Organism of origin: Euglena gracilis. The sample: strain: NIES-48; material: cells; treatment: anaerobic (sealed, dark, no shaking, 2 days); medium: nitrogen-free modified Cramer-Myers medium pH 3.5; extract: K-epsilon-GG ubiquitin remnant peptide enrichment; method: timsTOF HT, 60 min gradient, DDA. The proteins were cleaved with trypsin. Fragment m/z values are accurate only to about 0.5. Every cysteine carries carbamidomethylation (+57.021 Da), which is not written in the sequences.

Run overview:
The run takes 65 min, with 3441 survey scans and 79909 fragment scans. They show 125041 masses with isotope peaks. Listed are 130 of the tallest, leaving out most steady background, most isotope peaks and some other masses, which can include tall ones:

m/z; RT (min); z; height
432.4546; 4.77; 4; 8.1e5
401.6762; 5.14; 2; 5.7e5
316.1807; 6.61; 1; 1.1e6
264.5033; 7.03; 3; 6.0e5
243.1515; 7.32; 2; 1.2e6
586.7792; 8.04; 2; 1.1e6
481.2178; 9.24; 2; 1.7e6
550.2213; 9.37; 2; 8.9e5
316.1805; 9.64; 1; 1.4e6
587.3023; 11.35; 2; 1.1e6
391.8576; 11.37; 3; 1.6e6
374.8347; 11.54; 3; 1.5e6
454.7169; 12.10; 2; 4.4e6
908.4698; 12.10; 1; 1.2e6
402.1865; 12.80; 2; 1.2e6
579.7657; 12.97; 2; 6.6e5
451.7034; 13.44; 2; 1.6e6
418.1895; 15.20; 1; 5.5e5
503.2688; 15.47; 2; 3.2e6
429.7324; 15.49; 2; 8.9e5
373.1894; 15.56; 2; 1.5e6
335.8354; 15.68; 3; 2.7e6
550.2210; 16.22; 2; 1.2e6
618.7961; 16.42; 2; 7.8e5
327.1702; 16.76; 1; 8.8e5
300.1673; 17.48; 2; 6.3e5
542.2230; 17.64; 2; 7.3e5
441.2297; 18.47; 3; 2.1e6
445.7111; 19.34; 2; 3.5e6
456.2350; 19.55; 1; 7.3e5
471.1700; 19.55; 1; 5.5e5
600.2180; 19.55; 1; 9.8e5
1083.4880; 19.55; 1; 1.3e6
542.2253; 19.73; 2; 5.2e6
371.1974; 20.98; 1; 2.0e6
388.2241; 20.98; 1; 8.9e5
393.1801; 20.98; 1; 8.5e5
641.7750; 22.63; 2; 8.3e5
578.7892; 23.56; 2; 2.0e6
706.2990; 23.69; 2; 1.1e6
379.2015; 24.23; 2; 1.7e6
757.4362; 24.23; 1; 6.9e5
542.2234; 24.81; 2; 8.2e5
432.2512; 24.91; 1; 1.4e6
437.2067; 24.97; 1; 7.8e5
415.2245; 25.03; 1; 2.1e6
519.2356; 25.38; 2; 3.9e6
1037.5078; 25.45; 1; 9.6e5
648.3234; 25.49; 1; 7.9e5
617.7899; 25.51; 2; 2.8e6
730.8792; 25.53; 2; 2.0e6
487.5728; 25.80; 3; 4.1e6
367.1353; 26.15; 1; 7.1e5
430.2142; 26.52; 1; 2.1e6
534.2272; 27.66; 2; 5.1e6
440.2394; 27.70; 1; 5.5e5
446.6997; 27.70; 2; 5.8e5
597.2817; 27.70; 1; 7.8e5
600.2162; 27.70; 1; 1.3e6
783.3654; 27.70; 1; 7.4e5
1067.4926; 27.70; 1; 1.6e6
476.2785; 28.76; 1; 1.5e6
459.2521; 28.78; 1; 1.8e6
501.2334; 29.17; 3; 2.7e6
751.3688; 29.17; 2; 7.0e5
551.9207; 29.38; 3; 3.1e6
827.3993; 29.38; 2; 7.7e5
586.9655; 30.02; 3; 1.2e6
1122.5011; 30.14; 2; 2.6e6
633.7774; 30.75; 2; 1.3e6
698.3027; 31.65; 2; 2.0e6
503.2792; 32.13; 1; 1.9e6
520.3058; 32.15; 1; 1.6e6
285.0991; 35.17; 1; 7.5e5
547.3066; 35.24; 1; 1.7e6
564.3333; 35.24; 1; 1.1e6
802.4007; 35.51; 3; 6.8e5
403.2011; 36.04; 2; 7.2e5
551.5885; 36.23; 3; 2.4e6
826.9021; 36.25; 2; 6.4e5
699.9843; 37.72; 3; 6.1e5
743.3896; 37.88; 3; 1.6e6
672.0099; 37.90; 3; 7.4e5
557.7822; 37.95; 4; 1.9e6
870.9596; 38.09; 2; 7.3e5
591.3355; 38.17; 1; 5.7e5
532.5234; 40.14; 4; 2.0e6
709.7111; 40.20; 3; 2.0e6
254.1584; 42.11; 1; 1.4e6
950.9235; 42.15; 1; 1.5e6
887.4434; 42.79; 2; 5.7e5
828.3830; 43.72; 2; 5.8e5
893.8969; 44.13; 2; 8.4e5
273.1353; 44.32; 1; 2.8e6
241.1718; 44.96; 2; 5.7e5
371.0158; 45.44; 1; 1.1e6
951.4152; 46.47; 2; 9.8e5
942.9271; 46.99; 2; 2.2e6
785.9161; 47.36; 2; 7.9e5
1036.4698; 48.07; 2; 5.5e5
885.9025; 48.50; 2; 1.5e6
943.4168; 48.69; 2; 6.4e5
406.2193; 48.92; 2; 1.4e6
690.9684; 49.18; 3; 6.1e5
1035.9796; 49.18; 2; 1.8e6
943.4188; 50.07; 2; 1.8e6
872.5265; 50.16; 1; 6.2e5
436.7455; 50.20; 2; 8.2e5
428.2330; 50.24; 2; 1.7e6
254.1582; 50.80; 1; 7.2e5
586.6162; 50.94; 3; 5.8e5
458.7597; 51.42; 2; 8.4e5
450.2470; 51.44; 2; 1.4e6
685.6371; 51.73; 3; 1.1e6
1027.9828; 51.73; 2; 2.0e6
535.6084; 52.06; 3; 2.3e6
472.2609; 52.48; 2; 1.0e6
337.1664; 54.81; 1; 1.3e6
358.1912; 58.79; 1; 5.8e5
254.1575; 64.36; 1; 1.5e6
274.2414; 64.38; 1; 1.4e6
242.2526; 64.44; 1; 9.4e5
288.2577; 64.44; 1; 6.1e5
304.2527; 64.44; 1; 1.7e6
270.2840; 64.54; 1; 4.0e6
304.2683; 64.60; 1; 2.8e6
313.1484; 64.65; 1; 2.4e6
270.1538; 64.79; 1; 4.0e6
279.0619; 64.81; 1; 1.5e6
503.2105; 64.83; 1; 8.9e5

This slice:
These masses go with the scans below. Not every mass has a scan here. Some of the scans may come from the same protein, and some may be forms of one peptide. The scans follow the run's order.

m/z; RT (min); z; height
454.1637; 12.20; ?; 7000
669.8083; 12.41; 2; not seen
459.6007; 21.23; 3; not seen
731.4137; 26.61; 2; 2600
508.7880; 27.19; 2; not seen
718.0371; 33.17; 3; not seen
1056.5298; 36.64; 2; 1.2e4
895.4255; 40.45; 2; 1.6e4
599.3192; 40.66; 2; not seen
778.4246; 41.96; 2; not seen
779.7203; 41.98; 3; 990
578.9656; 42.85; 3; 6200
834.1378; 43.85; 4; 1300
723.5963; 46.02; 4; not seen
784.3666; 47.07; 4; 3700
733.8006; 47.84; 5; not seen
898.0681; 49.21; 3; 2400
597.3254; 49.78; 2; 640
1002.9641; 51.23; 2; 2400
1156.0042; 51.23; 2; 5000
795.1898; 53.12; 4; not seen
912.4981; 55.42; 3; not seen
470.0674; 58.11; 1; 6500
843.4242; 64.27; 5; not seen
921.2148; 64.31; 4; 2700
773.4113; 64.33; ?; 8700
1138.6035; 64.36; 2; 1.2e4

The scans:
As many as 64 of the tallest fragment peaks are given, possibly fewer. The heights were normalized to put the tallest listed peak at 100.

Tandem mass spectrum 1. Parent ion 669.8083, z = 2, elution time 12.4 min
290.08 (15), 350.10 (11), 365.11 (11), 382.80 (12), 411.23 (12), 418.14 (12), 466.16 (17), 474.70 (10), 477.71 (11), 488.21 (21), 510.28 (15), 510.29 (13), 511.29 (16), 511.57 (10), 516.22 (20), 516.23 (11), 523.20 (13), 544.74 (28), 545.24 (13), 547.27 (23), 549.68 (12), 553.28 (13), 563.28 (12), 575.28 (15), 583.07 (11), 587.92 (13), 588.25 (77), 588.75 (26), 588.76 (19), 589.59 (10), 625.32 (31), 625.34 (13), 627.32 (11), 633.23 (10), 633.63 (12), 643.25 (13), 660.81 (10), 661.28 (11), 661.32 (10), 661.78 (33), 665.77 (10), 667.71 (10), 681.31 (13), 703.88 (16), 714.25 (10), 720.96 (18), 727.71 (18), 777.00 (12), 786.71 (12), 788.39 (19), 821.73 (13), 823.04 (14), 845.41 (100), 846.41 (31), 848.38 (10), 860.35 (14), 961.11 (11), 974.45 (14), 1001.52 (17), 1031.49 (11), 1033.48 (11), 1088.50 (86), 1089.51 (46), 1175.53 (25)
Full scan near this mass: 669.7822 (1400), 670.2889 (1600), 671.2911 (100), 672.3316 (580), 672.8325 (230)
Peptide: YSGGEGYDVVHR (prob. 99%)
Labelled peaks:
- 290.08: b3-18
- 365.11: b4
- 411.23: y3
- 466.16: a5
- 510.28: y4
- 516.22: y9(2+)
- 544.74: y10(2+)
- 588.25: y11(2+)
- 625.32: y5
- 660.81: p-18(2+)
- 661.78: p-17(2+)
- 714.25: b7
- 788.39: y6
- 845.41: y7
- 846.41: y7 isotope
- 974.45: y8
- 1031.49: y9
- 1088.50: y10
- 1089.51: y10 isotope
- 1175.53: y11

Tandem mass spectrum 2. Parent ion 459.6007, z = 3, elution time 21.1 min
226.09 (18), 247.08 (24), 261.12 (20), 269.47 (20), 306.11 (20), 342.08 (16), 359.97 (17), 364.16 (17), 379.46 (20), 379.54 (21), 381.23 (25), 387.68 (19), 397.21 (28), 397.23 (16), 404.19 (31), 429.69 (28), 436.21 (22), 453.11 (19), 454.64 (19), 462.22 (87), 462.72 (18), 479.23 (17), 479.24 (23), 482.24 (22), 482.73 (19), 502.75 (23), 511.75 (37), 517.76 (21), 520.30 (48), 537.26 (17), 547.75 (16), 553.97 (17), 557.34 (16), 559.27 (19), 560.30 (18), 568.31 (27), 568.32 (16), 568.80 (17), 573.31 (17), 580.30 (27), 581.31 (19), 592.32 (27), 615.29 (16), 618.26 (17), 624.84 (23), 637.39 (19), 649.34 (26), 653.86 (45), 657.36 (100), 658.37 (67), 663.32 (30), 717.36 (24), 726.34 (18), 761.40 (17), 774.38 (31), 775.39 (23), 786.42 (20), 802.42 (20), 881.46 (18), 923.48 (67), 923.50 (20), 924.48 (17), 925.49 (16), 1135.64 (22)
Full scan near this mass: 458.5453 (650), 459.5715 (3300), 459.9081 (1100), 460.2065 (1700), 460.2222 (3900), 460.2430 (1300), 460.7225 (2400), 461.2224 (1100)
Peptide: AGIIVHEPTVVNK (prob. 99%)
Labelled peaks:
- 261.12: y2
- 379.46: y10(3+)
- 436.21: b5-18 or y12(3+)
- 462.22: y8(2+)
- 511.75: y9(2+)
- 559.27: b11(2+) or y10-18(2+)
- 568.31: y10(2+)
- 624.84: y11(2+)
- 653.86: y12(2+)
- 657.36: y6
- 786.42: y7
- 923.48: y8
- 1135.64: y10

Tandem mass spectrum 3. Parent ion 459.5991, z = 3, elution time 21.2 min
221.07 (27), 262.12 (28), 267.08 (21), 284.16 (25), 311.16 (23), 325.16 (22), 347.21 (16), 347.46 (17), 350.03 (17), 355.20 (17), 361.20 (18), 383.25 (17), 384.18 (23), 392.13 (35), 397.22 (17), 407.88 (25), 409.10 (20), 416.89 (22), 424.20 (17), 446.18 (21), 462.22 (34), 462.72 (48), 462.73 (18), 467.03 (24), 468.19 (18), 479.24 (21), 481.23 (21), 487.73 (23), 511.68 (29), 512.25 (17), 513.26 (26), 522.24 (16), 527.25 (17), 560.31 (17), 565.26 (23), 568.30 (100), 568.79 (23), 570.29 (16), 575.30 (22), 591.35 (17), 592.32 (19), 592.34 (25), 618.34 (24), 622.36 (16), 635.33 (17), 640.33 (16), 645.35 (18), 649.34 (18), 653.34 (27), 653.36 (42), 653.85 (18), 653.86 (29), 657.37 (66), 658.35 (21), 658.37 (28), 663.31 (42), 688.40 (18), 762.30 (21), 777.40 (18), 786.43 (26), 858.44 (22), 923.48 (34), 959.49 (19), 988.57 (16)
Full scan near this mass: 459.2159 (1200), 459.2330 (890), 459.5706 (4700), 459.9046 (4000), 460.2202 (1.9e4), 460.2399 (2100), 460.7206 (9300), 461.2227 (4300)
Same precursor as scan 2 and at about the same time. Shared peaks include scan 2's y6, y7, y8, y8(2+), y9(2+) and y10(2+).
Peptide: AGIIVHEPTVVNK (prob. 99%)
Labelled peaks:
- 355.20: b4
- 462.72: y8(2+)
- 511.68: y9(2+)
- 560.31: y5
- 568.30: y10(2+)
- 591.35: b6
- 653.36: y12(2+)
- 657.37: y6
- 658.35: y6 isotope
- 786.43: y7
- 923.48: y8

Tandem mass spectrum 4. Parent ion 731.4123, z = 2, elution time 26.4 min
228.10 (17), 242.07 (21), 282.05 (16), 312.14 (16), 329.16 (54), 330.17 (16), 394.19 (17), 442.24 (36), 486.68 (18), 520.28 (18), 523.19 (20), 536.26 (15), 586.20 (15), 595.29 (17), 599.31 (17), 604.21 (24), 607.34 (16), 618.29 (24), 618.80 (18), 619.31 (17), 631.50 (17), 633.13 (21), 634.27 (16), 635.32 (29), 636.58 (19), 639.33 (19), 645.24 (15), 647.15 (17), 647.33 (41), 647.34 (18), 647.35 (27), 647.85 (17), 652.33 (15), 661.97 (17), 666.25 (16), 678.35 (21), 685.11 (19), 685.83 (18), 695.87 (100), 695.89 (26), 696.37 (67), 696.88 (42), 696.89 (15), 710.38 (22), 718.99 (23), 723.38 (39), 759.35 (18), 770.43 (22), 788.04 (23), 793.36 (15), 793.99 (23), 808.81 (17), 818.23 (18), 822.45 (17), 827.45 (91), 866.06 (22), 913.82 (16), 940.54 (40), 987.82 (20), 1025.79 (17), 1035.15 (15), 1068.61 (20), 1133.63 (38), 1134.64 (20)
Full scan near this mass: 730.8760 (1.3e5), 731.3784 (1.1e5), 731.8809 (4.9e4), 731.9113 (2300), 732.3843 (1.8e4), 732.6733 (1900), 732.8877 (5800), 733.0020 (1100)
Peptide: APPQQLGTQVLPGR (prob. 99%)
Labelled peaks:
- 312.14: y3-17
- 329.16: y3
- 394.19: b4
- 442.24: y4
- 607.34: a6
- 618.29: b6-17
- 635.32: b6
- 647.33: y12(2+)
- 652.33: y6-17
- 695.87: y13(2+)
- 723.38: p-17(2+)
- 770.43: y7
- 793.36: b8
- 827.45: y8
- 940.54: y9
- 1068.61: y10
- 1133.63: b11
- 1134.64: b11 isotope

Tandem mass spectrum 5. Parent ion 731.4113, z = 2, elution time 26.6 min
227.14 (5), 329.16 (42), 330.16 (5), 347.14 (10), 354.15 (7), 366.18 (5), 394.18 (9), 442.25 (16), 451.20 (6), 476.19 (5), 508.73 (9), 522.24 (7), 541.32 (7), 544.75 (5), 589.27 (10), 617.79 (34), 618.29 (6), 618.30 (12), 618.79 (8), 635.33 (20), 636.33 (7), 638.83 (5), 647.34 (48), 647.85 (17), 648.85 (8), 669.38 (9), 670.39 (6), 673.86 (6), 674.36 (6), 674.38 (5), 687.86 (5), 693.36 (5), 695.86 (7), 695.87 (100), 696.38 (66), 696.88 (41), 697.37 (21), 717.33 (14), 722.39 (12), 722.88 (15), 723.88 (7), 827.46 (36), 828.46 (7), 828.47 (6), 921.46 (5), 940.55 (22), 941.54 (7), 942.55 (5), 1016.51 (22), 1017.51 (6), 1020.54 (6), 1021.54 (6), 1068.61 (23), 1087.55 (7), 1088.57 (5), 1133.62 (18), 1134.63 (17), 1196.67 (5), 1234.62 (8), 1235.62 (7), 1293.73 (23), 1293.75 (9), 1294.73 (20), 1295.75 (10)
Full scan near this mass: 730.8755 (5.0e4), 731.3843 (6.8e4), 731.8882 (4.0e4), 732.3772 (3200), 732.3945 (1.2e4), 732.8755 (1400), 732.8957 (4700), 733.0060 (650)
The same precursor as scan 4 and at about the same time. Shared peaks include scan 4's b11, y3, y4, y8, y9, y10, y12(2+) and y13(2+).
Peptide: APPQQLGTQVLPGR (prob. 99%)
Labelled peaks:
- 329.16: y3
- 366.18: a4
- 394.18: b4
- 442.25: y4
- 522.24: b5
- 541.32: y5
- 618.30: b6-17
- 635.33: b6
- 636.33: b6 isotope
- 647.34: y12(2+)
- 669.38: y6
- 674.36: b7-18
- 695.87: y13(2+)
- 722.39: p-18(2+)
- 827.46: y8
- 828.46: y8 isotope
- 921.46: b9
- 940.55: y9
- 941.54: y9 isotope
- 1020.54: b10
- 1068.61: y10
- 1133.62: b11
- 1196.67: y11
- 1293.73: y12

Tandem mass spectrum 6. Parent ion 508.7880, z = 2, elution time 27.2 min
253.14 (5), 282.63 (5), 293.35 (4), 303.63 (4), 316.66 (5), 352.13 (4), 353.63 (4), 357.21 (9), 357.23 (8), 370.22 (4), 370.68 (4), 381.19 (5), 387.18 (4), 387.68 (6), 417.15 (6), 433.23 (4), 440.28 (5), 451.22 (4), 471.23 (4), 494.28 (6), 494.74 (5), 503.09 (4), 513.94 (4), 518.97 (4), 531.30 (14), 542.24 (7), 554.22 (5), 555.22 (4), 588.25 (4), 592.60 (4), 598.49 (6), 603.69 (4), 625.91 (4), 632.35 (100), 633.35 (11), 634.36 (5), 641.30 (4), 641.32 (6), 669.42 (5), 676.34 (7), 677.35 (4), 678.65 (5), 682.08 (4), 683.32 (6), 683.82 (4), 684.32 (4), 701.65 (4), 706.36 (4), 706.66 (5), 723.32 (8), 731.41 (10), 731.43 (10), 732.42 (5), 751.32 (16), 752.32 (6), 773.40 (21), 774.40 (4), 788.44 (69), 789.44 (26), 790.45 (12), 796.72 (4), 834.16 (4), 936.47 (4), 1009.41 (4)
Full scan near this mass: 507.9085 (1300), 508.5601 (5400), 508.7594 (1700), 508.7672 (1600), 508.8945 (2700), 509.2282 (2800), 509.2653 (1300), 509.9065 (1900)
Peptide: DLGVTSGIVR (prob. 99%)
Labelled peaks:
- 357.21: a4
- 370.22: y3-17
- 387.18: y3
- 531.30: y5
- 632.35: y6
- 633.35: y6 isotope
- 731.43: y7
- 732.42: y7 isotope
- 788.44: y8
- 789.44: y8 isotope

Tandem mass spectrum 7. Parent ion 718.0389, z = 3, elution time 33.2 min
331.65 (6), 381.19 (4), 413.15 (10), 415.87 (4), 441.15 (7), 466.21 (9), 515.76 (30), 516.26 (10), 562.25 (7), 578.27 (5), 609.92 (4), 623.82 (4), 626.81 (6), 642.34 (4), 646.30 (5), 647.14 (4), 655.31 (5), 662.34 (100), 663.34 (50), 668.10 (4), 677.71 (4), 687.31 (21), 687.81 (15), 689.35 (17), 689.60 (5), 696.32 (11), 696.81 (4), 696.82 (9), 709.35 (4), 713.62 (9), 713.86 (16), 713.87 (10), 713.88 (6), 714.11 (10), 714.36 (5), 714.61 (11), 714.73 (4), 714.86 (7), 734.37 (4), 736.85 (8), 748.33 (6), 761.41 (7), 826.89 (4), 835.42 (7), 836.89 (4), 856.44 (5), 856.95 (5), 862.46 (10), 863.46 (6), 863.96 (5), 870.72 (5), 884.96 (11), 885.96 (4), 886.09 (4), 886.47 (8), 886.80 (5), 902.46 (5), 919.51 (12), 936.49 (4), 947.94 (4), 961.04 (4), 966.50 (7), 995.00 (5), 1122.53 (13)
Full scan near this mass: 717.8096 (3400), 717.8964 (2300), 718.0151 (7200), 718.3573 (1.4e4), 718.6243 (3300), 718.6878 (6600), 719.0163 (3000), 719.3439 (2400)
Peptide: YGYGPPRPAYPATVPVAYAAA (prob. 99%)
Labelled peaks:
- 413.15: a4
- 441.15: b4
- 466.21: y5
- 515.76: y11(2+)
- 662.34: y7
- 663.34: y7 isotope
- 687.31: b13-18(2+)
- 696.32: b13(2+)
- 761.41: y8
- 856.44: y17(2+)
- 862.46: y9
- 863.46: y9 isotope
- 884.96: y18(2+)
- 961.04: b18(2+)
- 966.50: y19(2+)
- 995.00: y20(2+)
- 1122.53: b10

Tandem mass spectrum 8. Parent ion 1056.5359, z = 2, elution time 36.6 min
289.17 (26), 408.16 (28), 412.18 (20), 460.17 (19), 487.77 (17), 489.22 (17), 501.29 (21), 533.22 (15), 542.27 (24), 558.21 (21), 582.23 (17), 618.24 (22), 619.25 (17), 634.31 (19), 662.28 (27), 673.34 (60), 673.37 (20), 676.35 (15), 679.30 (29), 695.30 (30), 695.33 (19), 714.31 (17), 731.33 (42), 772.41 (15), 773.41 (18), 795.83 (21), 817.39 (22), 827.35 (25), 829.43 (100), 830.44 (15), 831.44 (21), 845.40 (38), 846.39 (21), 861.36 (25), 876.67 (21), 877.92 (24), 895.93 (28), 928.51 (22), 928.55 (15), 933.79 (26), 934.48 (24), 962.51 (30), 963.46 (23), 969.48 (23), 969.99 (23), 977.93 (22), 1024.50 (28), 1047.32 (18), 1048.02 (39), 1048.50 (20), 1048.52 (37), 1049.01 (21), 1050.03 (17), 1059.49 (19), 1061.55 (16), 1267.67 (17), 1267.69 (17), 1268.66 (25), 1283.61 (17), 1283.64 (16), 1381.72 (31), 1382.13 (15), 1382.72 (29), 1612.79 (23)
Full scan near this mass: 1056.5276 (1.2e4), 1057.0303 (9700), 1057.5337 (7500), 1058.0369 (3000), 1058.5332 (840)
Peptide: SSALGDSINPNQVGVGDNVIR (prob. 99%)
Labelled peaks:
- 501.29: y4
- 618.24: b7
- 634.31: y12(2+)
- 673.34: y6
- 731.33: b8
- 772.41: y7
- 817.39: a9
- 827.35: b9-18
- 829.43: y8
- 830.44: y8 isotope
- 845.40: b9
- 846.39: b9 isotope
- 928.51: y9
- 969.48: y19(2+)
- 1048.52: p-17(2+)
- 1267.69: y12
- 1283.61: b13
- 1381.72: y13

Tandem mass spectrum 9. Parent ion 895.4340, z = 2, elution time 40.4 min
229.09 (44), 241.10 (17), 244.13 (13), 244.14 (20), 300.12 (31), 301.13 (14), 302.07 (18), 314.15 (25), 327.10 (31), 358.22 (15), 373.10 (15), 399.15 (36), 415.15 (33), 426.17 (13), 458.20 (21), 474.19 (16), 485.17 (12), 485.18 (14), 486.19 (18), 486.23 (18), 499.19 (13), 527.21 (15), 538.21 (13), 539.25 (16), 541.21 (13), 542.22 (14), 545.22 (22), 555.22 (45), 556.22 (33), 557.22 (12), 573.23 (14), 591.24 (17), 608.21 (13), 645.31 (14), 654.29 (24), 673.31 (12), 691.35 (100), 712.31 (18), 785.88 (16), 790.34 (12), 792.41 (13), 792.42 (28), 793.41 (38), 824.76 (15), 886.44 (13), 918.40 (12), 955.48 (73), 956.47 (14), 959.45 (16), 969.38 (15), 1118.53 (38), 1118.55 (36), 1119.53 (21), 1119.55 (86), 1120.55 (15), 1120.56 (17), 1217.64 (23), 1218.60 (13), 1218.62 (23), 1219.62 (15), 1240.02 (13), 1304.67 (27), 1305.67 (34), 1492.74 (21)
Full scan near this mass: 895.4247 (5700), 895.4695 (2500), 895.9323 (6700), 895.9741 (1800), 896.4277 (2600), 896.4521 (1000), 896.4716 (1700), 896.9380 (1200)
Peptide: DIADASVYYTGYNLPK (prob. 99%)
Labelled peaks:
- 229.09: b2
- 244.14: y2
- 300.12: b3
- 415.15: b4
- 458.20: a5
- 486.19: b5
- 545.22: a6
- 555.22: b6-18
- 573.23: b6
- 654.29: b7-18
- 673.31: y6-18
- 691.35: y6
- 792.42: y7
- 886.44: p-18(2+)
- 955.48: y8
- 956.47: y8 isotope
- 1118.53: y9
- 1217.64: y10
- 1218.60: y10 isotope
- 1304.67: y11

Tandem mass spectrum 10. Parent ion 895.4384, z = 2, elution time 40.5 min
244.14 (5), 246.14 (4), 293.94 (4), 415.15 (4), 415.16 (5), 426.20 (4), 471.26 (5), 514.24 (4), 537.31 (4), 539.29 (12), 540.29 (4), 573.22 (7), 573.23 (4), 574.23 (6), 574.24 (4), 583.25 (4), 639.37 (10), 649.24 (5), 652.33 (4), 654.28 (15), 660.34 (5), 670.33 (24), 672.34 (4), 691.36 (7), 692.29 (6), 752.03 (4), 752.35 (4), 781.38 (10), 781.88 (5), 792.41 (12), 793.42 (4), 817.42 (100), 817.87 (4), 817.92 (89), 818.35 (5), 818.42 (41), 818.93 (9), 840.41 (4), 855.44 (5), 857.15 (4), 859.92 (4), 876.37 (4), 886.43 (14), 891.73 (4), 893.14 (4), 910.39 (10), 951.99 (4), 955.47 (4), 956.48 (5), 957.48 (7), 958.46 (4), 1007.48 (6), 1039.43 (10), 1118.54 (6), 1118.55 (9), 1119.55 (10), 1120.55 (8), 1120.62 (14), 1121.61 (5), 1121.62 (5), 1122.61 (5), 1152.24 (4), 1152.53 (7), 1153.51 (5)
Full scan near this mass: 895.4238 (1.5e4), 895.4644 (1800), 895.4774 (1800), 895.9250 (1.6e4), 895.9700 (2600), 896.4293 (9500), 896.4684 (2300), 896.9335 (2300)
Same precursor as scan 9 and at about the same time. Shared peaks include scan 9's b4, b6, y2, y6, y7, y8 and y9.
Peptide: DIADASVYYTGYNLPK (prob. 99%)
Labelled peaks:
- 244.14: y2
- 415.16: b4
- 471.26: y4
- 573.22: b6
- 654.28: b7-18
- 672.34: b7
- 691.36: y6
- 781.38: y14(2+)
- 792.41: y7
- 793.42: y7 isotope
- 817.42: b8-18
- 886.43: p-18(2+)
- 955.47: y8
- 1118.55: y9

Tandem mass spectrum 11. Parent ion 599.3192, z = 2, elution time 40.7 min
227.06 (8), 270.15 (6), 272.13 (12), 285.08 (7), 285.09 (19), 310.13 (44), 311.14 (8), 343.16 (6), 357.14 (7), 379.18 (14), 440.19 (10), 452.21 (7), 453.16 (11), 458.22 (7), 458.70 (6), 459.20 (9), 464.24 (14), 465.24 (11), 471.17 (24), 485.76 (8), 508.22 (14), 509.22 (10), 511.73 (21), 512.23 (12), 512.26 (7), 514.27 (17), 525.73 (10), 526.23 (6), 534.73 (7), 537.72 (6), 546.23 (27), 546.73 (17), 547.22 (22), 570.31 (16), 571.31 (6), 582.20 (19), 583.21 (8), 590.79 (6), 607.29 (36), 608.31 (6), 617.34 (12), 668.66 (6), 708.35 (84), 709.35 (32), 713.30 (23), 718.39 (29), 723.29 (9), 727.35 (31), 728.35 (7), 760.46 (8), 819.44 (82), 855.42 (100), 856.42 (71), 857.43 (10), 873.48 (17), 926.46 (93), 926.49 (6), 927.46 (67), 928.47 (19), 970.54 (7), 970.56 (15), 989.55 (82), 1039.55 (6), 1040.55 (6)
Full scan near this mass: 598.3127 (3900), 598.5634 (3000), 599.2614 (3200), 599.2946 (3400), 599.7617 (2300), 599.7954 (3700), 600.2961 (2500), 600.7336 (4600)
Peptide: SAIAFTVEGFR (prob. 99%)
Labelled peaks:
- 272.13: b3
- 343.16: b4
- 379.18: y3
- 508.22: y4
- 607.29: y5
- 608.31: y5 isotope
- 708.35: y6
- 709.35: y6 isotope
- 819.44: b8
- 855.42: y7
- 856.42: y7 isotope
- 926.46: y8
- 1039.55: y9

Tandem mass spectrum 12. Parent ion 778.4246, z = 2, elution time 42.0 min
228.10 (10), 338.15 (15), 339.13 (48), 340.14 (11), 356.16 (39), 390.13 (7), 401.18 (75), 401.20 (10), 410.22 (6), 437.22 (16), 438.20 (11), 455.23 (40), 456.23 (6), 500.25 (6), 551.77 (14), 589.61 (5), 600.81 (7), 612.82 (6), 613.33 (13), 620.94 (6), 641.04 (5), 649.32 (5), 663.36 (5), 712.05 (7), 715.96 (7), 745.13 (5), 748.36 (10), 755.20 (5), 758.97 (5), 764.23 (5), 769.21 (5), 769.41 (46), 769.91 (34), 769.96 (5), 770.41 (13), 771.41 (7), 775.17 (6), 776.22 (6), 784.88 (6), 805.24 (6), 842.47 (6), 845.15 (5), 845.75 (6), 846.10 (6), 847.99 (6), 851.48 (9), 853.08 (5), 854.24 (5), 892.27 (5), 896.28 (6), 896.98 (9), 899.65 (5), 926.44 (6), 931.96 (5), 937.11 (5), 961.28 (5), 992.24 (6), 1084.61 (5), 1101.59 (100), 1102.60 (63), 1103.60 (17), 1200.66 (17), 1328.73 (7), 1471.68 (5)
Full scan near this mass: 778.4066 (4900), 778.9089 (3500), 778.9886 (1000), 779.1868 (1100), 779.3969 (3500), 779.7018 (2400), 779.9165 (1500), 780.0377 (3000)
Peptide: QVQVPYEVLVPER (prob. 99%)
Labelled peaks:
- 228.10: b2
- 338.15: b3-18
- 339.13: b3-17
- 356.16: b3
- 401.18: y3
- 437.22: b4-18
- 455.23: b4
- 456.23: b4 isotope
- 500.25: y4
- 551.77: y9(2+)
- 600.81: y10(2+)
- 613.33: y5
- 769.41: p-18(2+)
- 926.44: b8-17
- 1084.61: y9-17
- 1101.59: y9
- 1102.60: y9 isotope
- 1200.66: y10
- 1328.73: y11

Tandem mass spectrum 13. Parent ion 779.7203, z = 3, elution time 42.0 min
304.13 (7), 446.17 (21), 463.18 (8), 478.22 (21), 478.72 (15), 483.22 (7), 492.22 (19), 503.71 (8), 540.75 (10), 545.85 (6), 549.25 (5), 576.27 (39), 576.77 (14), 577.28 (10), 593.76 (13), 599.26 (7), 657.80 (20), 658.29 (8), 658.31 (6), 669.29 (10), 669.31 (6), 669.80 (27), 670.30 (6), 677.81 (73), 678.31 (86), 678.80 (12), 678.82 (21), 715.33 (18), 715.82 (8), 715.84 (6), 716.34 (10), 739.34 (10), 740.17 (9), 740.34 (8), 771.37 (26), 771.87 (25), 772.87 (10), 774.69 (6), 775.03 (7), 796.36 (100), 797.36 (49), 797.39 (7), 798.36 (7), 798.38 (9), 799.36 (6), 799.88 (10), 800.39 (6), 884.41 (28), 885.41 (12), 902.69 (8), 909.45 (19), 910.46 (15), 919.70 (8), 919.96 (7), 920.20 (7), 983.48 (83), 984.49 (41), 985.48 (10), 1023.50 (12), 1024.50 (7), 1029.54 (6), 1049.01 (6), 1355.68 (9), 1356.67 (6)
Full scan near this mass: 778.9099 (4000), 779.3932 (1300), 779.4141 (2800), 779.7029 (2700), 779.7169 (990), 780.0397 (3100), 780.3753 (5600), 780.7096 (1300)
Peptide: GSPLGHTSFVPAYNLGYIDSNK (prob. 99%)
Labelled peaks:
- 446.17: y4-17
- 463.18: y4
- 492.22: b10(2+)
- 540.75: b11(2+)
- 549.25: b6
- 576.27: y5
- 576.77: b12(2+)
- 593.76: y10(2+)
- 657.80: b13(2+)
- 669.29: y12-17(2+) or y12-18(2+)
- 678.31: y12(2+)
- 715.33: b14(2+)
- 739.34: y6
- 771.37: b15(2+)
- 796.36: y7
- 797.36: y7 isotope
- 799.88: b16(2+)
- 884.41: b9
- 885.41: b9 isotope
- 909.45: y8
- 983.48: b10
- 984.49: b10 isotope
- 1023.50: y9
- 1024.50: y9 isotope
- 1049.01: y19(2+)

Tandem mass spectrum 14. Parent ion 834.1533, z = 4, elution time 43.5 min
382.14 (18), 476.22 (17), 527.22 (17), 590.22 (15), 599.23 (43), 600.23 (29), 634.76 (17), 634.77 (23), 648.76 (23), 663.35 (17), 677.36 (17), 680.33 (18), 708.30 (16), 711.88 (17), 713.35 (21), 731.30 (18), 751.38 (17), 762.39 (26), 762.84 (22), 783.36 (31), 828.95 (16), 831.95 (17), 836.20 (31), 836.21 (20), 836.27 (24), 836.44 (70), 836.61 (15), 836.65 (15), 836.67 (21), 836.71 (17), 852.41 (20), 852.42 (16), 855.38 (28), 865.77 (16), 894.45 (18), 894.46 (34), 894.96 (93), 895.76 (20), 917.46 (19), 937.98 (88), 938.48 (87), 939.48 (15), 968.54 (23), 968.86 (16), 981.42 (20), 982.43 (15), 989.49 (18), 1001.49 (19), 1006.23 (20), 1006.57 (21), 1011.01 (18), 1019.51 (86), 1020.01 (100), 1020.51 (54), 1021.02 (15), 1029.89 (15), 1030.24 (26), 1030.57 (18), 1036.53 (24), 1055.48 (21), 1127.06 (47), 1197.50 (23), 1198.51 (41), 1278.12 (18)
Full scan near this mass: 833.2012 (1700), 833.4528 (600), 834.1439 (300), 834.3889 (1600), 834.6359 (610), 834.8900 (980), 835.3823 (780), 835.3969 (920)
Peptide: AKEFDDQFTDVYSTYTAYAFKAPGRSNLK (prob. 90%)
Labelled peaks:
- 476.22: b4
- 599.23: b10(2+)
- 648.76: b11(2+)
- 680.33: y18(3+)
- 713.35: y19(3+)
- 762.39: y14(2+)
- 894.96: y16(2+)
- 937.98: y17(2+)
- 981.42: b8
- 982.43: b8 isotope
- 1020.01: y18(2+)
- 1127.06: y20(2+)
- 1197.50: b10

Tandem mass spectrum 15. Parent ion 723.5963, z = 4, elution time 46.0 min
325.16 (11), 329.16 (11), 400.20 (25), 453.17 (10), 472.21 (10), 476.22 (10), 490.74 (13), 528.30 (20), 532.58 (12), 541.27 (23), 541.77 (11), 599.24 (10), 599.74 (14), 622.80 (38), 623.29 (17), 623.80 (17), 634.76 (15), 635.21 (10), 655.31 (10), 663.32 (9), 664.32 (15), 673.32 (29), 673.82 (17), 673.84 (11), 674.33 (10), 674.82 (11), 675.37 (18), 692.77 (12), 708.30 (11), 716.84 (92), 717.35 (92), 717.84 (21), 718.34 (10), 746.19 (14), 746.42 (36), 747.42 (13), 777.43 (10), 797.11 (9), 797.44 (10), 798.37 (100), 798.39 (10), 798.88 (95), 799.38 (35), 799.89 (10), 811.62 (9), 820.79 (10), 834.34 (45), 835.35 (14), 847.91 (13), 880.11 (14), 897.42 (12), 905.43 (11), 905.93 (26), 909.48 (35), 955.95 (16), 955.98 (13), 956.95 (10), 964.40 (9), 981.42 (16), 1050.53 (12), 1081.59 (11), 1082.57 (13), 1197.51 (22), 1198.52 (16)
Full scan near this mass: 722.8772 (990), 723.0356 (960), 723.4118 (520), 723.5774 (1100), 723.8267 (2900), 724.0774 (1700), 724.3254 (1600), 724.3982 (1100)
Compared with scan 14, the neutral mass is about 442.23 Da lighter. The peaks in common include scan 14's b4, b8, b10 and b10(2+). Moved by the same mass, divided by the ion's charge: scan 14's y17(2+) to 717.35 (y13(2+) here).
Peptide: AKEFDDQFTDVYSTYTAYAFKAPGR (prob. 99%)
Labelled peaks:
- 329.16: y3 or b3
- 400.20: y4
- 476.22: b4
- 528.30: y5
- 541.77: b9(2+) or y10(2+)
- 599.24: b10(2+)
- 622.80: y11(2+)
- 673.32: y12(2+)
- 675.37: y6
- 717.35: y13(2+)
- 746.42: y7
- 747.42: y7 isotope
- 798.37: y14(2+)
- 834.34: b7
- 835.35: b7 isotope
- 847.91: y15(2+)
- 905.43: y16(2+)
- 909.48: y8
- 955.95: y17(2+)
- 964.40: b8-17
- 981.42: b8
- 1081.59: y10
- 1082.57: b9
- 1197.51: b10
- 1198.52: b10 isotope

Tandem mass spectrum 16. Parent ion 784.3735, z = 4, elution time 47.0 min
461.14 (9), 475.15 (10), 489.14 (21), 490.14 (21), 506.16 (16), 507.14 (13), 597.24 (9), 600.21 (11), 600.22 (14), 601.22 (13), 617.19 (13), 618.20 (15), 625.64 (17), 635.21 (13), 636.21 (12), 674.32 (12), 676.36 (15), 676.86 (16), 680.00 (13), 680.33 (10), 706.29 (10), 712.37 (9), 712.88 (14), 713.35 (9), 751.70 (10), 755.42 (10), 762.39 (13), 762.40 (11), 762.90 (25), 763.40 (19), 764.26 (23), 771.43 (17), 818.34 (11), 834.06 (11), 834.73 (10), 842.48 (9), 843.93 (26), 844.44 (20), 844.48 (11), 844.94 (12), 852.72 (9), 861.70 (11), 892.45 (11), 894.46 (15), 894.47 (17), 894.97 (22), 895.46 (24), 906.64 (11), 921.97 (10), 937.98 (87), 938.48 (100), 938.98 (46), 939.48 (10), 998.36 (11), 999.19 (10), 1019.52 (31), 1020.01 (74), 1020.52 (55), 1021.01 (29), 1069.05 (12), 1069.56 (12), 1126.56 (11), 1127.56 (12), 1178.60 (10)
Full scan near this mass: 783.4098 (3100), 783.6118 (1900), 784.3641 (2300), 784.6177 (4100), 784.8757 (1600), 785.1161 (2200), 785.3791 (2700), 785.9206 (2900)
Compared with scan 14, the neutral mass is about 199.12 Da lighter. The peaks in common include scan 14's y14(2+), y16(2+) and y18(2+). Shifted by that mass: that scan's b10 to 998.36 (b8 here).
Peptide: EFDDQFTDVYSTYTAYAFKAPGRSNLK (prob. 99%)
Labelled peaks:
- 461.14: y4
- 489.14: b4-18
- 617.19: y5 or b5-18
- 618.20: b5-17
- 635.21: b5
- 674.32: y6
- 762.39: y14(2+)
- 764.26: b6-18
- 771.43: y7
- 842.48: y8
- 843.93: y15(2+)
- 892.45: b15(2+) or b23(3+)
- 894.47: y16(2+)
- 938.48: y17(2+)
- 998.36: b8
- 1020.01: y18(2+)
- 1069.05: y19(2+)
- 1126.56: y20(2+)

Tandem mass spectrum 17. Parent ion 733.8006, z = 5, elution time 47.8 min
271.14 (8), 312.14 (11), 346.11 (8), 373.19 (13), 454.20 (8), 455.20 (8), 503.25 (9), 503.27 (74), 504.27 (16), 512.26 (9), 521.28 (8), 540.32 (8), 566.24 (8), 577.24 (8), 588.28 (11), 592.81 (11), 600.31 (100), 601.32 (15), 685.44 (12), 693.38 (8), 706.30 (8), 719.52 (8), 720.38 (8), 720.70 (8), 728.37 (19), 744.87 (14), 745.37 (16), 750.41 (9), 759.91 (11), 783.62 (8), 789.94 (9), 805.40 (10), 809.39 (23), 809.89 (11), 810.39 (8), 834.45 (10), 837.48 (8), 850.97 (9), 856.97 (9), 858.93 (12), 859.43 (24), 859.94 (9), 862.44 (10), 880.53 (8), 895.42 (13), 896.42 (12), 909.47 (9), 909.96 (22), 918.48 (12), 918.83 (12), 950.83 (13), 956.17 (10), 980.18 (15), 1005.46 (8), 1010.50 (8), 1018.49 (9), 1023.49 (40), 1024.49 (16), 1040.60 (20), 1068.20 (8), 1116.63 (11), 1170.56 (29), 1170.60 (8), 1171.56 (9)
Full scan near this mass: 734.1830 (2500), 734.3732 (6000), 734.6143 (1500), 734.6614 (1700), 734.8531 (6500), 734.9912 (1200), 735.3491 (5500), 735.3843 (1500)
Peptide: AGIIVHEPTVVNKSAIAFTVEGFRDTLAQPAVADK (prob. 90%)
Labelled peaks:
- 454.20: b5
- 503.27: y5
- 504.27: y5 isotope
- 600.31: y6
- 601.32: y6 isotope
- 720.38: b7
- 728.37: y7
- 744.87: y14(2+)
- 809.39: y15(2+)
- 850.97: b17(2+)
- 858.93: y16(2+)
- 895.42: y9-17
- 909.96: y17(2+)
- 918.48: b9
- 1018.49: y19(2+)
- 1116.63: b11

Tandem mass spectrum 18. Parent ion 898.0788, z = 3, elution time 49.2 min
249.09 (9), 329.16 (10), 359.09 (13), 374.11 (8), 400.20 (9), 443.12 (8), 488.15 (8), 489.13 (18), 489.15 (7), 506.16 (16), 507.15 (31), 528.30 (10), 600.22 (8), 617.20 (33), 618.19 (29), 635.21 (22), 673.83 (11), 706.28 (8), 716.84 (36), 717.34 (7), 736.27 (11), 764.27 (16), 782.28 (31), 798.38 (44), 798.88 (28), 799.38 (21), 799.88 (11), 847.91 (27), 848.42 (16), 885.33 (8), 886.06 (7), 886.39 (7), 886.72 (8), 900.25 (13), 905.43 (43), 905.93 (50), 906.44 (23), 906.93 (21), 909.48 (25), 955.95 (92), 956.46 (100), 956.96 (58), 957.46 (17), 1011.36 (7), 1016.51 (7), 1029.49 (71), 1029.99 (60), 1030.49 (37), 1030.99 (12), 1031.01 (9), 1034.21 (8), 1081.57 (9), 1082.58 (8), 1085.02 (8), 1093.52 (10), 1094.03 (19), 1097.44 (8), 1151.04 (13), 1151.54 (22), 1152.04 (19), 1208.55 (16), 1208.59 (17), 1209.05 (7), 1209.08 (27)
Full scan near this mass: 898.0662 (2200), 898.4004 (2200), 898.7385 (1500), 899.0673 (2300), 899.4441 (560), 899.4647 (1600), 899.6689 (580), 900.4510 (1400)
Relative to scan 15, the neutral mass is about 199.14 Da lighter. Shared peaks include scan 15's y4, y5, y8, y10 and y14(2+). Moved by the same mass: scan 15's b7 to 635.21 (b5 here), b8 to 782.28 (b6 here).
Peptide: EFDDQFTDVYSTYTAYAFKAPGR (prob. 99%)
Labelled peaks:
- 249.09: a2
- 329.16: y3
- 374.11: b3-18
- 400.20: y4
- 489.13: b4-18
- 507.15: b4
- 528.30: y5
- 617.20: b5-18
- 635.21: b5
- 673.83: y12(2+)
- 716.84: y13(2+)
- 764.27: b6-18
- 782.28: b6
- 798.38: y14(2+)
- 847.91: y15(2+) or b14-18(2+)
- 905.93: y16(2+)
- 909.48: y8
- 956.46: y17(2+)
- 1029.49: y18(2+)
- 1081.57: y10
- 1082.58: y10 isotope
- 1094.03: y19(2+)
- 1097.44: b9
- 1151.54: y20(2+)
- 1208.59: y21(2+)

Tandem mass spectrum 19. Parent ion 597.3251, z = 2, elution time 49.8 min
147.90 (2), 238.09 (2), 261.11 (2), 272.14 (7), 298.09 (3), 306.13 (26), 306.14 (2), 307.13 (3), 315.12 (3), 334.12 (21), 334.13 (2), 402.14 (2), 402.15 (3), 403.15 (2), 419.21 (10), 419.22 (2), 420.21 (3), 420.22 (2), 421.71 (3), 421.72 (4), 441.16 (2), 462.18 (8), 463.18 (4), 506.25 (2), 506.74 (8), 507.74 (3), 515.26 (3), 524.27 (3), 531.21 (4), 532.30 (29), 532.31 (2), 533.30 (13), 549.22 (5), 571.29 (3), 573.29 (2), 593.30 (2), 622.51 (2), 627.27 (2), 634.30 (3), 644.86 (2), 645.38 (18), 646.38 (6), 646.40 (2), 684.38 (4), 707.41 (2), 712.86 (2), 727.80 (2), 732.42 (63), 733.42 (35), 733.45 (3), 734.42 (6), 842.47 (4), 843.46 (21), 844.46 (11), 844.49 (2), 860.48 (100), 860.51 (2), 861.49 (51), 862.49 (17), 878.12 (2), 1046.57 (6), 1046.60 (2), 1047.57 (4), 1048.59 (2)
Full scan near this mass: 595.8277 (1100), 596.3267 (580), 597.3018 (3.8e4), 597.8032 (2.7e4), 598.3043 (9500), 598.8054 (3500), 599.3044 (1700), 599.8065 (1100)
Peptide: FWQSLLFPR (prob. 99%)
Labelled peaks:
- 272.14: y2
- 306.13: a2
- 334.12: b2
- 402.15: y3-17
- 419.21: y3
- 462.18: b3
- 531.21: b4-18
- 532.30: y4
- 549.22: b4
- 634.30: a5
- 645.38: y5
- 646.38: y5 isotope
- 732.42: y6
- 733.42: y6 isotope
- 842.47: y7-18
- 843.46: y7-17
- 844.46: y7-17 isotope
- 860.48: y7
- 1046.57: y8

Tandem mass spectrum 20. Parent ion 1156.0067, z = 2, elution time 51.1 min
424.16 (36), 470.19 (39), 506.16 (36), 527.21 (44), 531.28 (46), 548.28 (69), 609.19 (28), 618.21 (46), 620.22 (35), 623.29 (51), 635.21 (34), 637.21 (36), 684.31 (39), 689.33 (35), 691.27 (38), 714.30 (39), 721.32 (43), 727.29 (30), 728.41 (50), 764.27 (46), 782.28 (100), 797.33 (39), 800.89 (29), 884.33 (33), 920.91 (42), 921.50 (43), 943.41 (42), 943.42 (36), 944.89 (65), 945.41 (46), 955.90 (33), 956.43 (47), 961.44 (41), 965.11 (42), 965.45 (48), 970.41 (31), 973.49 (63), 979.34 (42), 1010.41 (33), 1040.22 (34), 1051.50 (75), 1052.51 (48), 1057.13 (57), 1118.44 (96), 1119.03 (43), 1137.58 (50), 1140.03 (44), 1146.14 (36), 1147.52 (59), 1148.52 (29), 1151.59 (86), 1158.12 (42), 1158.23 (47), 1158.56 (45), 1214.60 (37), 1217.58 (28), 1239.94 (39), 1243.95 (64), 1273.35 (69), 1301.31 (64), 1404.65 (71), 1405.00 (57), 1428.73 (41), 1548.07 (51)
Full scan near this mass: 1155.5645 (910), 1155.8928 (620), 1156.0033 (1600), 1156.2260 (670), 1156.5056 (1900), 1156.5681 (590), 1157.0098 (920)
Peptide: EFDDQFTDVYSTYTAYAFK (prob. 90%)
Labelled peaks:
- 618.21: b5-17
- 635.21: b5
- 764.27: b6-18
- 782.28: b6
- 1051.50: y9
- 1052.51: y9 isotope
- 1214.60: y10
- 1428.73: y12

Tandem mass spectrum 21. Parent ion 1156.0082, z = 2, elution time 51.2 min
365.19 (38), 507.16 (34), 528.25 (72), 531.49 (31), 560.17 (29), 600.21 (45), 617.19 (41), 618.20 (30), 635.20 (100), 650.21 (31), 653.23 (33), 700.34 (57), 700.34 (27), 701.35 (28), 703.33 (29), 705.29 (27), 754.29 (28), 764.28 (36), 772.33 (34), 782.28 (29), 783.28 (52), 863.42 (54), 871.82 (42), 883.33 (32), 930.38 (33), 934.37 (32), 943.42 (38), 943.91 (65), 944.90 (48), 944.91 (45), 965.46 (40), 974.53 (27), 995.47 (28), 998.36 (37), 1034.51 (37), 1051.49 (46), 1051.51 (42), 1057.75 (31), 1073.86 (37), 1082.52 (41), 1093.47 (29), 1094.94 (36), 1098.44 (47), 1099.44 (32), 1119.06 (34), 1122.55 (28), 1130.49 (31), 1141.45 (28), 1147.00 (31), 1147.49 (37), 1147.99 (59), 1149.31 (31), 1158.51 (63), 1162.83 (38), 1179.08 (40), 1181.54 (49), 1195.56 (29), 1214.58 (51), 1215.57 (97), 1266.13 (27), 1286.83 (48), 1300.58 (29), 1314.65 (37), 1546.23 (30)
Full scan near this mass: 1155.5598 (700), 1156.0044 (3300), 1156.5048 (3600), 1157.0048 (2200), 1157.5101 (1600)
The same precursor as scan 20 and at about the same time. The peaks in common include that scan's b5, b6, y9 and y10.
Peptide: EFDDQFTDVYSTYTAYAFK (prob. 99%)
Labelled peaks:
- 365.19: y3
- 507.16: b4
- 528.25: y4
- 617.19: b5-18
- 635.20: b5
- 700.34: y6
- 754.29: a6
- 764.28: b6-18
- 782.28: b6
- 863.42: y7
- 883.33: b7
- 998.36: b8
- 1051.49: y9
- 1147.00: p-18(2+)
- 1214.58: y10

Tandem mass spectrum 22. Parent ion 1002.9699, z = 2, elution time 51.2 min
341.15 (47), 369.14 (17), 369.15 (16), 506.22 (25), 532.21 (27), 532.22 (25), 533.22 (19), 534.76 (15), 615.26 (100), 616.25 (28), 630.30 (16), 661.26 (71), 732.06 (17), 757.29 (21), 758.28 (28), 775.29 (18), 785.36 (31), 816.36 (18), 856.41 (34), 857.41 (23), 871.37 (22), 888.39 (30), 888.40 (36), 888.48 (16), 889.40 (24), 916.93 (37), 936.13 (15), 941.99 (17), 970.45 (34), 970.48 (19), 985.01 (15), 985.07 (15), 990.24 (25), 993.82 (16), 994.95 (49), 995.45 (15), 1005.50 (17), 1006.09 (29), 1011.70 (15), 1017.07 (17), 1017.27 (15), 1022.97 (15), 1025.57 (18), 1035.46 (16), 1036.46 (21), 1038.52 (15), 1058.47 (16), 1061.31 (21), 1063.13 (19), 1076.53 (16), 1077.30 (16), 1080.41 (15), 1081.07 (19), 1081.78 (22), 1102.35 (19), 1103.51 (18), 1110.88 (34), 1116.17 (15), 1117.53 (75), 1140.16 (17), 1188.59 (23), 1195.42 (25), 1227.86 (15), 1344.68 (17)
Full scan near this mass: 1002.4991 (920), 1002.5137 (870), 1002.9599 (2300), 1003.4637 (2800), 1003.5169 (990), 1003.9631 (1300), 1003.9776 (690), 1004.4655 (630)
Peptide: DGPVYENIFNAGISSFM(+15.99)K (prob. 99%)
Labelled peaks:
- 341.15: a4
- 369.14: b4
- 532.21: b5
- 615.26: y5
- 616.25: y5 isotope
- 661.26: b6
- 757.29: b7-18
- 758.28: b7-17
- 775.29: b7
- 785.36: y7
- 856.41: y8
- 857.41: y8 isotope
- 871.37: b8-17
- 888.40: b8
- 916.93: y16(2+)
- 970.45: y9
- 993.82: p-18(2+)
- 994.95: p-17(2+)
- 1035.46: b9
- 1117.53: y10
- 1344.68: y12

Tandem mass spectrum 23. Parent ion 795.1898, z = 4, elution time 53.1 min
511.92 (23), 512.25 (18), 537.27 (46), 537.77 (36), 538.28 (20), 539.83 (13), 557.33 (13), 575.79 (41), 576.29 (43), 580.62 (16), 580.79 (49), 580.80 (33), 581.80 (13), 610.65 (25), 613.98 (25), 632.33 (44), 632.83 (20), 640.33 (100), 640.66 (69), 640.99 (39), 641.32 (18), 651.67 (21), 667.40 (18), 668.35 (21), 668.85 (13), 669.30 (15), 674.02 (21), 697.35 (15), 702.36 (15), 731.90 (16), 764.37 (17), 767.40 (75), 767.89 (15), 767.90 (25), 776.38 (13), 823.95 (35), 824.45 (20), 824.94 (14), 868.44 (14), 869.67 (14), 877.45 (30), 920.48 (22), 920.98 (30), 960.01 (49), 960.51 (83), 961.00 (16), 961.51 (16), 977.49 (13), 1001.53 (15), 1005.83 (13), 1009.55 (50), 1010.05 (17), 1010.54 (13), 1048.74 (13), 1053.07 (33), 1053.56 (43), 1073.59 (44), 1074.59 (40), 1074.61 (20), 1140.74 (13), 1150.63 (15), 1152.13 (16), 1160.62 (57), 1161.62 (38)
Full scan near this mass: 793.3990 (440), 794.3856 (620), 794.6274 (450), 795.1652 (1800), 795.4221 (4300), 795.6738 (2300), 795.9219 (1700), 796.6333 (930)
Peptide: SNLKEHAASLVIAQALSNAVSPVLNTSFAPK (prob. 90%)
Labelled peaks:
- 575.79: b11(2+)
- 632.33: b12(2+) or y6-18
- 640.66: b19(3+)
- 731.90: b14(2+)
- 764.37: y7
- 767.40: b15(2+)
- 823.95: b16(2+)
- 877.45: y8
- 920.48: b9-18
- 960.51: b19(2+)
- 1009.55: b20(2+)
- 1053.56: b21(2+)
- 1073.59: y10
- 1150.63: b11
- 1160.62: y11
- 1161.62: y11 isotope

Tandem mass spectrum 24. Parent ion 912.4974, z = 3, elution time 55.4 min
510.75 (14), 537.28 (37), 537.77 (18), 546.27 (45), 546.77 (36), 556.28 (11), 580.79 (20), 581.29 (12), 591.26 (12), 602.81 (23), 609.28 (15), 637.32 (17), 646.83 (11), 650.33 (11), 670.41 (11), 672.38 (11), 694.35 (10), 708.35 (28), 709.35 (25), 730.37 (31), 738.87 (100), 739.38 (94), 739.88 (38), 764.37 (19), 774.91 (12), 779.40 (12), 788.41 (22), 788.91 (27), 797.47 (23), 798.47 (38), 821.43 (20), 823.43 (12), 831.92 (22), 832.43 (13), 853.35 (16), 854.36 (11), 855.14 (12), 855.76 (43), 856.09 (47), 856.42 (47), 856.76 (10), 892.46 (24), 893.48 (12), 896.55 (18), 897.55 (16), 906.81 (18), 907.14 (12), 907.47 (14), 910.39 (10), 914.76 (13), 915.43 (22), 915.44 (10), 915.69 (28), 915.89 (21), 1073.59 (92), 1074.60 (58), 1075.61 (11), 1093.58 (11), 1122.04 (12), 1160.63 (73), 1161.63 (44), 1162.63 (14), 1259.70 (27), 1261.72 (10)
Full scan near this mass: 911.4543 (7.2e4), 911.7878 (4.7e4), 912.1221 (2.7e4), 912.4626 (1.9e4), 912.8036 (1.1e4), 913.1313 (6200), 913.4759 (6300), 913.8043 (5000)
Relative to scan 23, the neutral mass is about 442.26 Da lighter. The peaks in common include scan 23's y7, y10 and y11. Moved by the same mass, divided by the ion's charge: that scan's b11 to 708.35 (b7 here), b14(2+) to 510.75 (b10(2+) here), b15(2+) to 546.27 (b11(2+) here), b16(2+) to 602.81 (b12(2+) here), b20(2+) to 788.91 (b16(2+) here).
Peptide: EHAASLVIAQALSNAVSPVLNTSFAPK (prob. 99%)
Labelled peaks:
- 510.75: b10(2+)
- 546.27: b11(2+)
- 580.79: y11(2+)
- 591.26: b6-18
- 602.81: b12(2+)
- 609.28: b6
- 646.83: b13(2+)
- 650.33: y6
- 708.35: b7
- 738.87: b15(2+)
- 764.37: y7
- 788.91: b16(2+)
- 821.43: b8
- 831.92: b17(2+)
- 892.46: b9
- 893.48: b9 isotope
- 906.81: p-18(3+)
- 1073.59: y10
- 1074.60: y10 isotope
- 1160.63: y11
- 1161.63: y11 isotope
- 1259.70: y12

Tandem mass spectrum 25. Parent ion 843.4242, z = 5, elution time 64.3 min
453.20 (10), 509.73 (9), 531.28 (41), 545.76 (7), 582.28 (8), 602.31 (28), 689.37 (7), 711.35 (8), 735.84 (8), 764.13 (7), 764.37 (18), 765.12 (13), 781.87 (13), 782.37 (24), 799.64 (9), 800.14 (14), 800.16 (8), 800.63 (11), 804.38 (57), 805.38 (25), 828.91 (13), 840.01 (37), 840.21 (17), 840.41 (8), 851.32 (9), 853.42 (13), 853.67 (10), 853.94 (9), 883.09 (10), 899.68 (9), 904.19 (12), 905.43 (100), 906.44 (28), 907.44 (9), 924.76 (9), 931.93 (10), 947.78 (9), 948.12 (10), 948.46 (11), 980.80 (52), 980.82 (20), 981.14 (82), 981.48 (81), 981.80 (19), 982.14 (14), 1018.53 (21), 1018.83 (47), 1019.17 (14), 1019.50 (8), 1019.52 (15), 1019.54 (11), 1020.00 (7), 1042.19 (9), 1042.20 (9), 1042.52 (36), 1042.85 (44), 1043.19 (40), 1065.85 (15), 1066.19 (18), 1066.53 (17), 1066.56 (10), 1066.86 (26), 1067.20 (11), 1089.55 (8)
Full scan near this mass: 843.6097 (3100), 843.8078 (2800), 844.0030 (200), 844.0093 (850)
Peptide: LFDRWDAHYGFGNIAVIATNIEHEAVLAAITDSAWVAR (prob. 90%)
Labelled peaks:
- 453.20: y8(2+) or b7(2+)
- 509.73: y9(2+)
- 531.28: y4
- 545.76: y10(2+)
- 602.31: y5
- 689.37: y6
- 804.38: y7
- 805.38: y7 isotope
- 840.01: p-18(5+)
- 905.43: y8
- 906.44: y8 isotope
- 931.93: b16(2+)
- 981.14: b26(3+)
- 1018.53: y9
- 1018.83: b27(3+)
- 1042.52: b28(3+)
- 1089.55: y10

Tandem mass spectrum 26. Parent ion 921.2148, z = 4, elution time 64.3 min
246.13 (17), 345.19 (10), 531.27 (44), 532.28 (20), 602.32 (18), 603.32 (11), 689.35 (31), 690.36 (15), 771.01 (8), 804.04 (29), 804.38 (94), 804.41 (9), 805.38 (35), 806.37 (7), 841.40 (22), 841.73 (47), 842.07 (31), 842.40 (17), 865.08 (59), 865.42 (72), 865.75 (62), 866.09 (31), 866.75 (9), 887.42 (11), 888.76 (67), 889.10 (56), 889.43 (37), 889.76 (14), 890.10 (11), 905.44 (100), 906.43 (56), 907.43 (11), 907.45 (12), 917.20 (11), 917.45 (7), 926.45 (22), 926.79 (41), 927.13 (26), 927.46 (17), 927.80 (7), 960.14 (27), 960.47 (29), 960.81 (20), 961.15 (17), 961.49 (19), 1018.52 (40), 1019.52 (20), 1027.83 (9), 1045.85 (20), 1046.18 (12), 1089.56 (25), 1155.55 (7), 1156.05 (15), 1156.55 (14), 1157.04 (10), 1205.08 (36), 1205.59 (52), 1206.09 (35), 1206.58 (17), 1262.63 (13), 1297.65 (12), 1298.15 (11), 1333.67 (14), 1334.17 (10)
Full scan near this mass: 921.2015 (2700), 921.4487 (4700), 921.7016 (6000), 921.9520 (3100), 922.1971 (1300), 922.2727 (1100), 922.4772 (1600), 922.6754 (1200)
Relative to scan 25, the neutral mass is about 531.25 Da lighter. The peaks in common include that scan's y4, y5, y6, y7, y8, y9 and y10. Shifted by that mass, divided by the ion's charge: that scan's b26(3+) to 804.04 (b22(3+) here), b28(3+) to 865.42 (b24(3+) here).
Peptide: WDAHYGFGNIAVIATNIEHEAVLAAITDSAWVAR (prob. 90%)
Labelled peaks:
- 246.13: y2
- 345.19: y3
- 531.27: y4
- 532.28: y4 isotope
- 602.32: y5
- 689.35: y6
- 690.36: y6 isotope
- 771.01: b21(3+)
- 804.04: b22(3+)
- 804.38: y7
- 841.40: y24(3+) or b23(3+)
- 865.42: b24(3+)
- 887.42: y8-18
- 888.76: b25(3+)
- 905.44: y8
- 906.43: y8 isotope
- 926.79: b26(3+)
- 960.47: b27(3+)
- 1018.52: y9
- 1019.52: y9 isotope
- 1027.83: b29(3+)
- 1089.56: y10
- 1156.05: b21(2+)
- 1205.08: b22(2+)

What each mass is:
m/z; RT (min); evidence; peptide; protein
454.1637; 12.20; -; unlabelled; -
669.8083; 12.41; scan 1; YSGGEGYDVVHR; Ubiquinol-cytochrome-c reductase complex core protein 2, mitochondrial (P43265)
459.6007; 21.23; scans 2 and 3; AGIIVHEPTVVNK; Ubiquinol-cytochrome-c reductase complex core protein 2, mitochondrial (P43265)
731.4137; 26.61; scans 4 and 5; APPQQLGTQVLPGR; Cytoskeletal protein (Q39720)
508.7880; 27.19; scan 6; DLGVTSGIVR; Cytoskeletal protein (Q39720)
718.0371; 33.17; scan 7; YGYGPPRPAYPATVPVAYAAA; Cytoskeletal protein (Q39720)
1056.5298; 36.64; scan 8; SSALGDSINPNQVGVGDNVIR; Ubiquinol-cytochrome-c reductase complex core protein 2, mitochondrial (P43265)
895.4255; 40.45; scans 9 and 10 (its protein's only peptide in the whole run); DIADASVYYTGYNLPK; 40S ribosomal protein S26 (A0A7L5NSZ3) (rests on one peptide)
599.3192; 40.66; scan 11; SAIAFTVEGFR; Ubiquinol-cytochrome-c reductase complex core protein 2, mitochondrial (P43265)
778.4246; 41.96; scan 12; QVQVPYEVLVPER; Cytoskeletal protein (Q39720)
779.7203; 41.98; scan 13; GSPLGHTSFVPAYNLGYIDSNK; Ubiquinol-cytochrome-c reductase complex core protein 2, mitochondrial (P43265)
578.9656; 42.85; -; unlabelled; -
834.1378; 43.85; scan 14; AKEFDDQFTDVYSTYTAYAFKAPGRSNLK; Ubiquinol-cytochrome-c reductase complex core protein 2, mitochondrial (P43265)
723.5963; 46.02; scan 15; AKEFDDQFTDVYSTYTAYAFKAPGR; Ubiquinol-cytochrome-c reductase complex core protein 2, mitochondrial (P43265)
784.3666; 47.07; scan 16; EFDDQFTDVYSTYTAYAFKAPGRSNLK; Ubiquinol-cytochrome-c reductase complex core protein 2, mitochondrial (P43265)
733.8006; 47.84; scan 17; AGIIVHEPTVVNKSAIAFTVEGFRDTLAQPAVADK; Ubiquinol-cytochrome-c reductase complex core protein 2, mitochondrial (P43265)
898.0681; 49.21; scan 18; EFDDQFTDVYSTYTAYAFKAPGR; Ubiquinol-cytochrome-c reductase complex core protein 2, mitochondrial (P43265)
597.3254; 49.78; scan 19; FWQSLLFPR; Ubiquinol-cytochrome-c reductase complex core protein 2, mitochondrial (P43265)
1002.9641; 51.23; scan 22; DGPVYENIFNAGISSFM(+15.99)K; Ubiquinol-cytochrome-c reductase complex core protein 2, mitochondrial (P43265)
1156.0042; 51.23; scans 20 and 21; EFDDQFTDVYSTYTAYAFK; Ubiquinol-cytochrome-c reductase complex core protein 2, mitochondrial (P43265)
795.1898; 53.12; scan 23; SNLKEHAASLVIAQALSNAVSPVLNTSFAPK; Ubiquinol-cytochrome-c reductase complex core protein 2, mitochondrial (P43265)
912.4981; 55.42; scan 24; EHAASLVIAQALSNAVSPVLNTSFAPK; Ubiquinol-cytochrome-c reductase complex core protein 2, mitochondrial (P43265)
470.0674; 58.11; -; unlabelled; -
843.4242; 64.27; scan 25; LFDRWDAHYGFGNIAVIATNIEHEAVLAAITDSAWVAR; Ubiquinol-cytochrome-c reductase complex core protein 2, mitochondrial (P43265)
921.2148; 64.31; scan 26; WDAHYGFGNIAVIATNIEHEAVLAAITDSAWVAR; Ubiquinol-cytochrome-c reductase complex core protein 2, mitochondrial (P43265)
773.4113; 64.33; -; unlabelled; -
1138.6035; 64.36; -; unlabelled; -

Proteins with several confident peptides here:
- Scans 1, 2, 3, 8, 11, 13, 14, 15, 16, 17, 18, 19, 20, 21, 22, 23, 24, 25 and 26: 17 peptides of Ubiquinol-cytochrome-c reductase complex core protein 2, mitochondrial (P43265, Euglena gracilis). These scans cover residues 18-38, 83-100, 122-165, 205-264 and 279-346 of its 474 residues.
- Scans 4, 5, 6, 7 and 12: 4 peptides of Cytoskeletal protein (Q39720, Euglena gracilis). These scans cover residues 252-264, 515-538 and 606-626 of its 651 residues.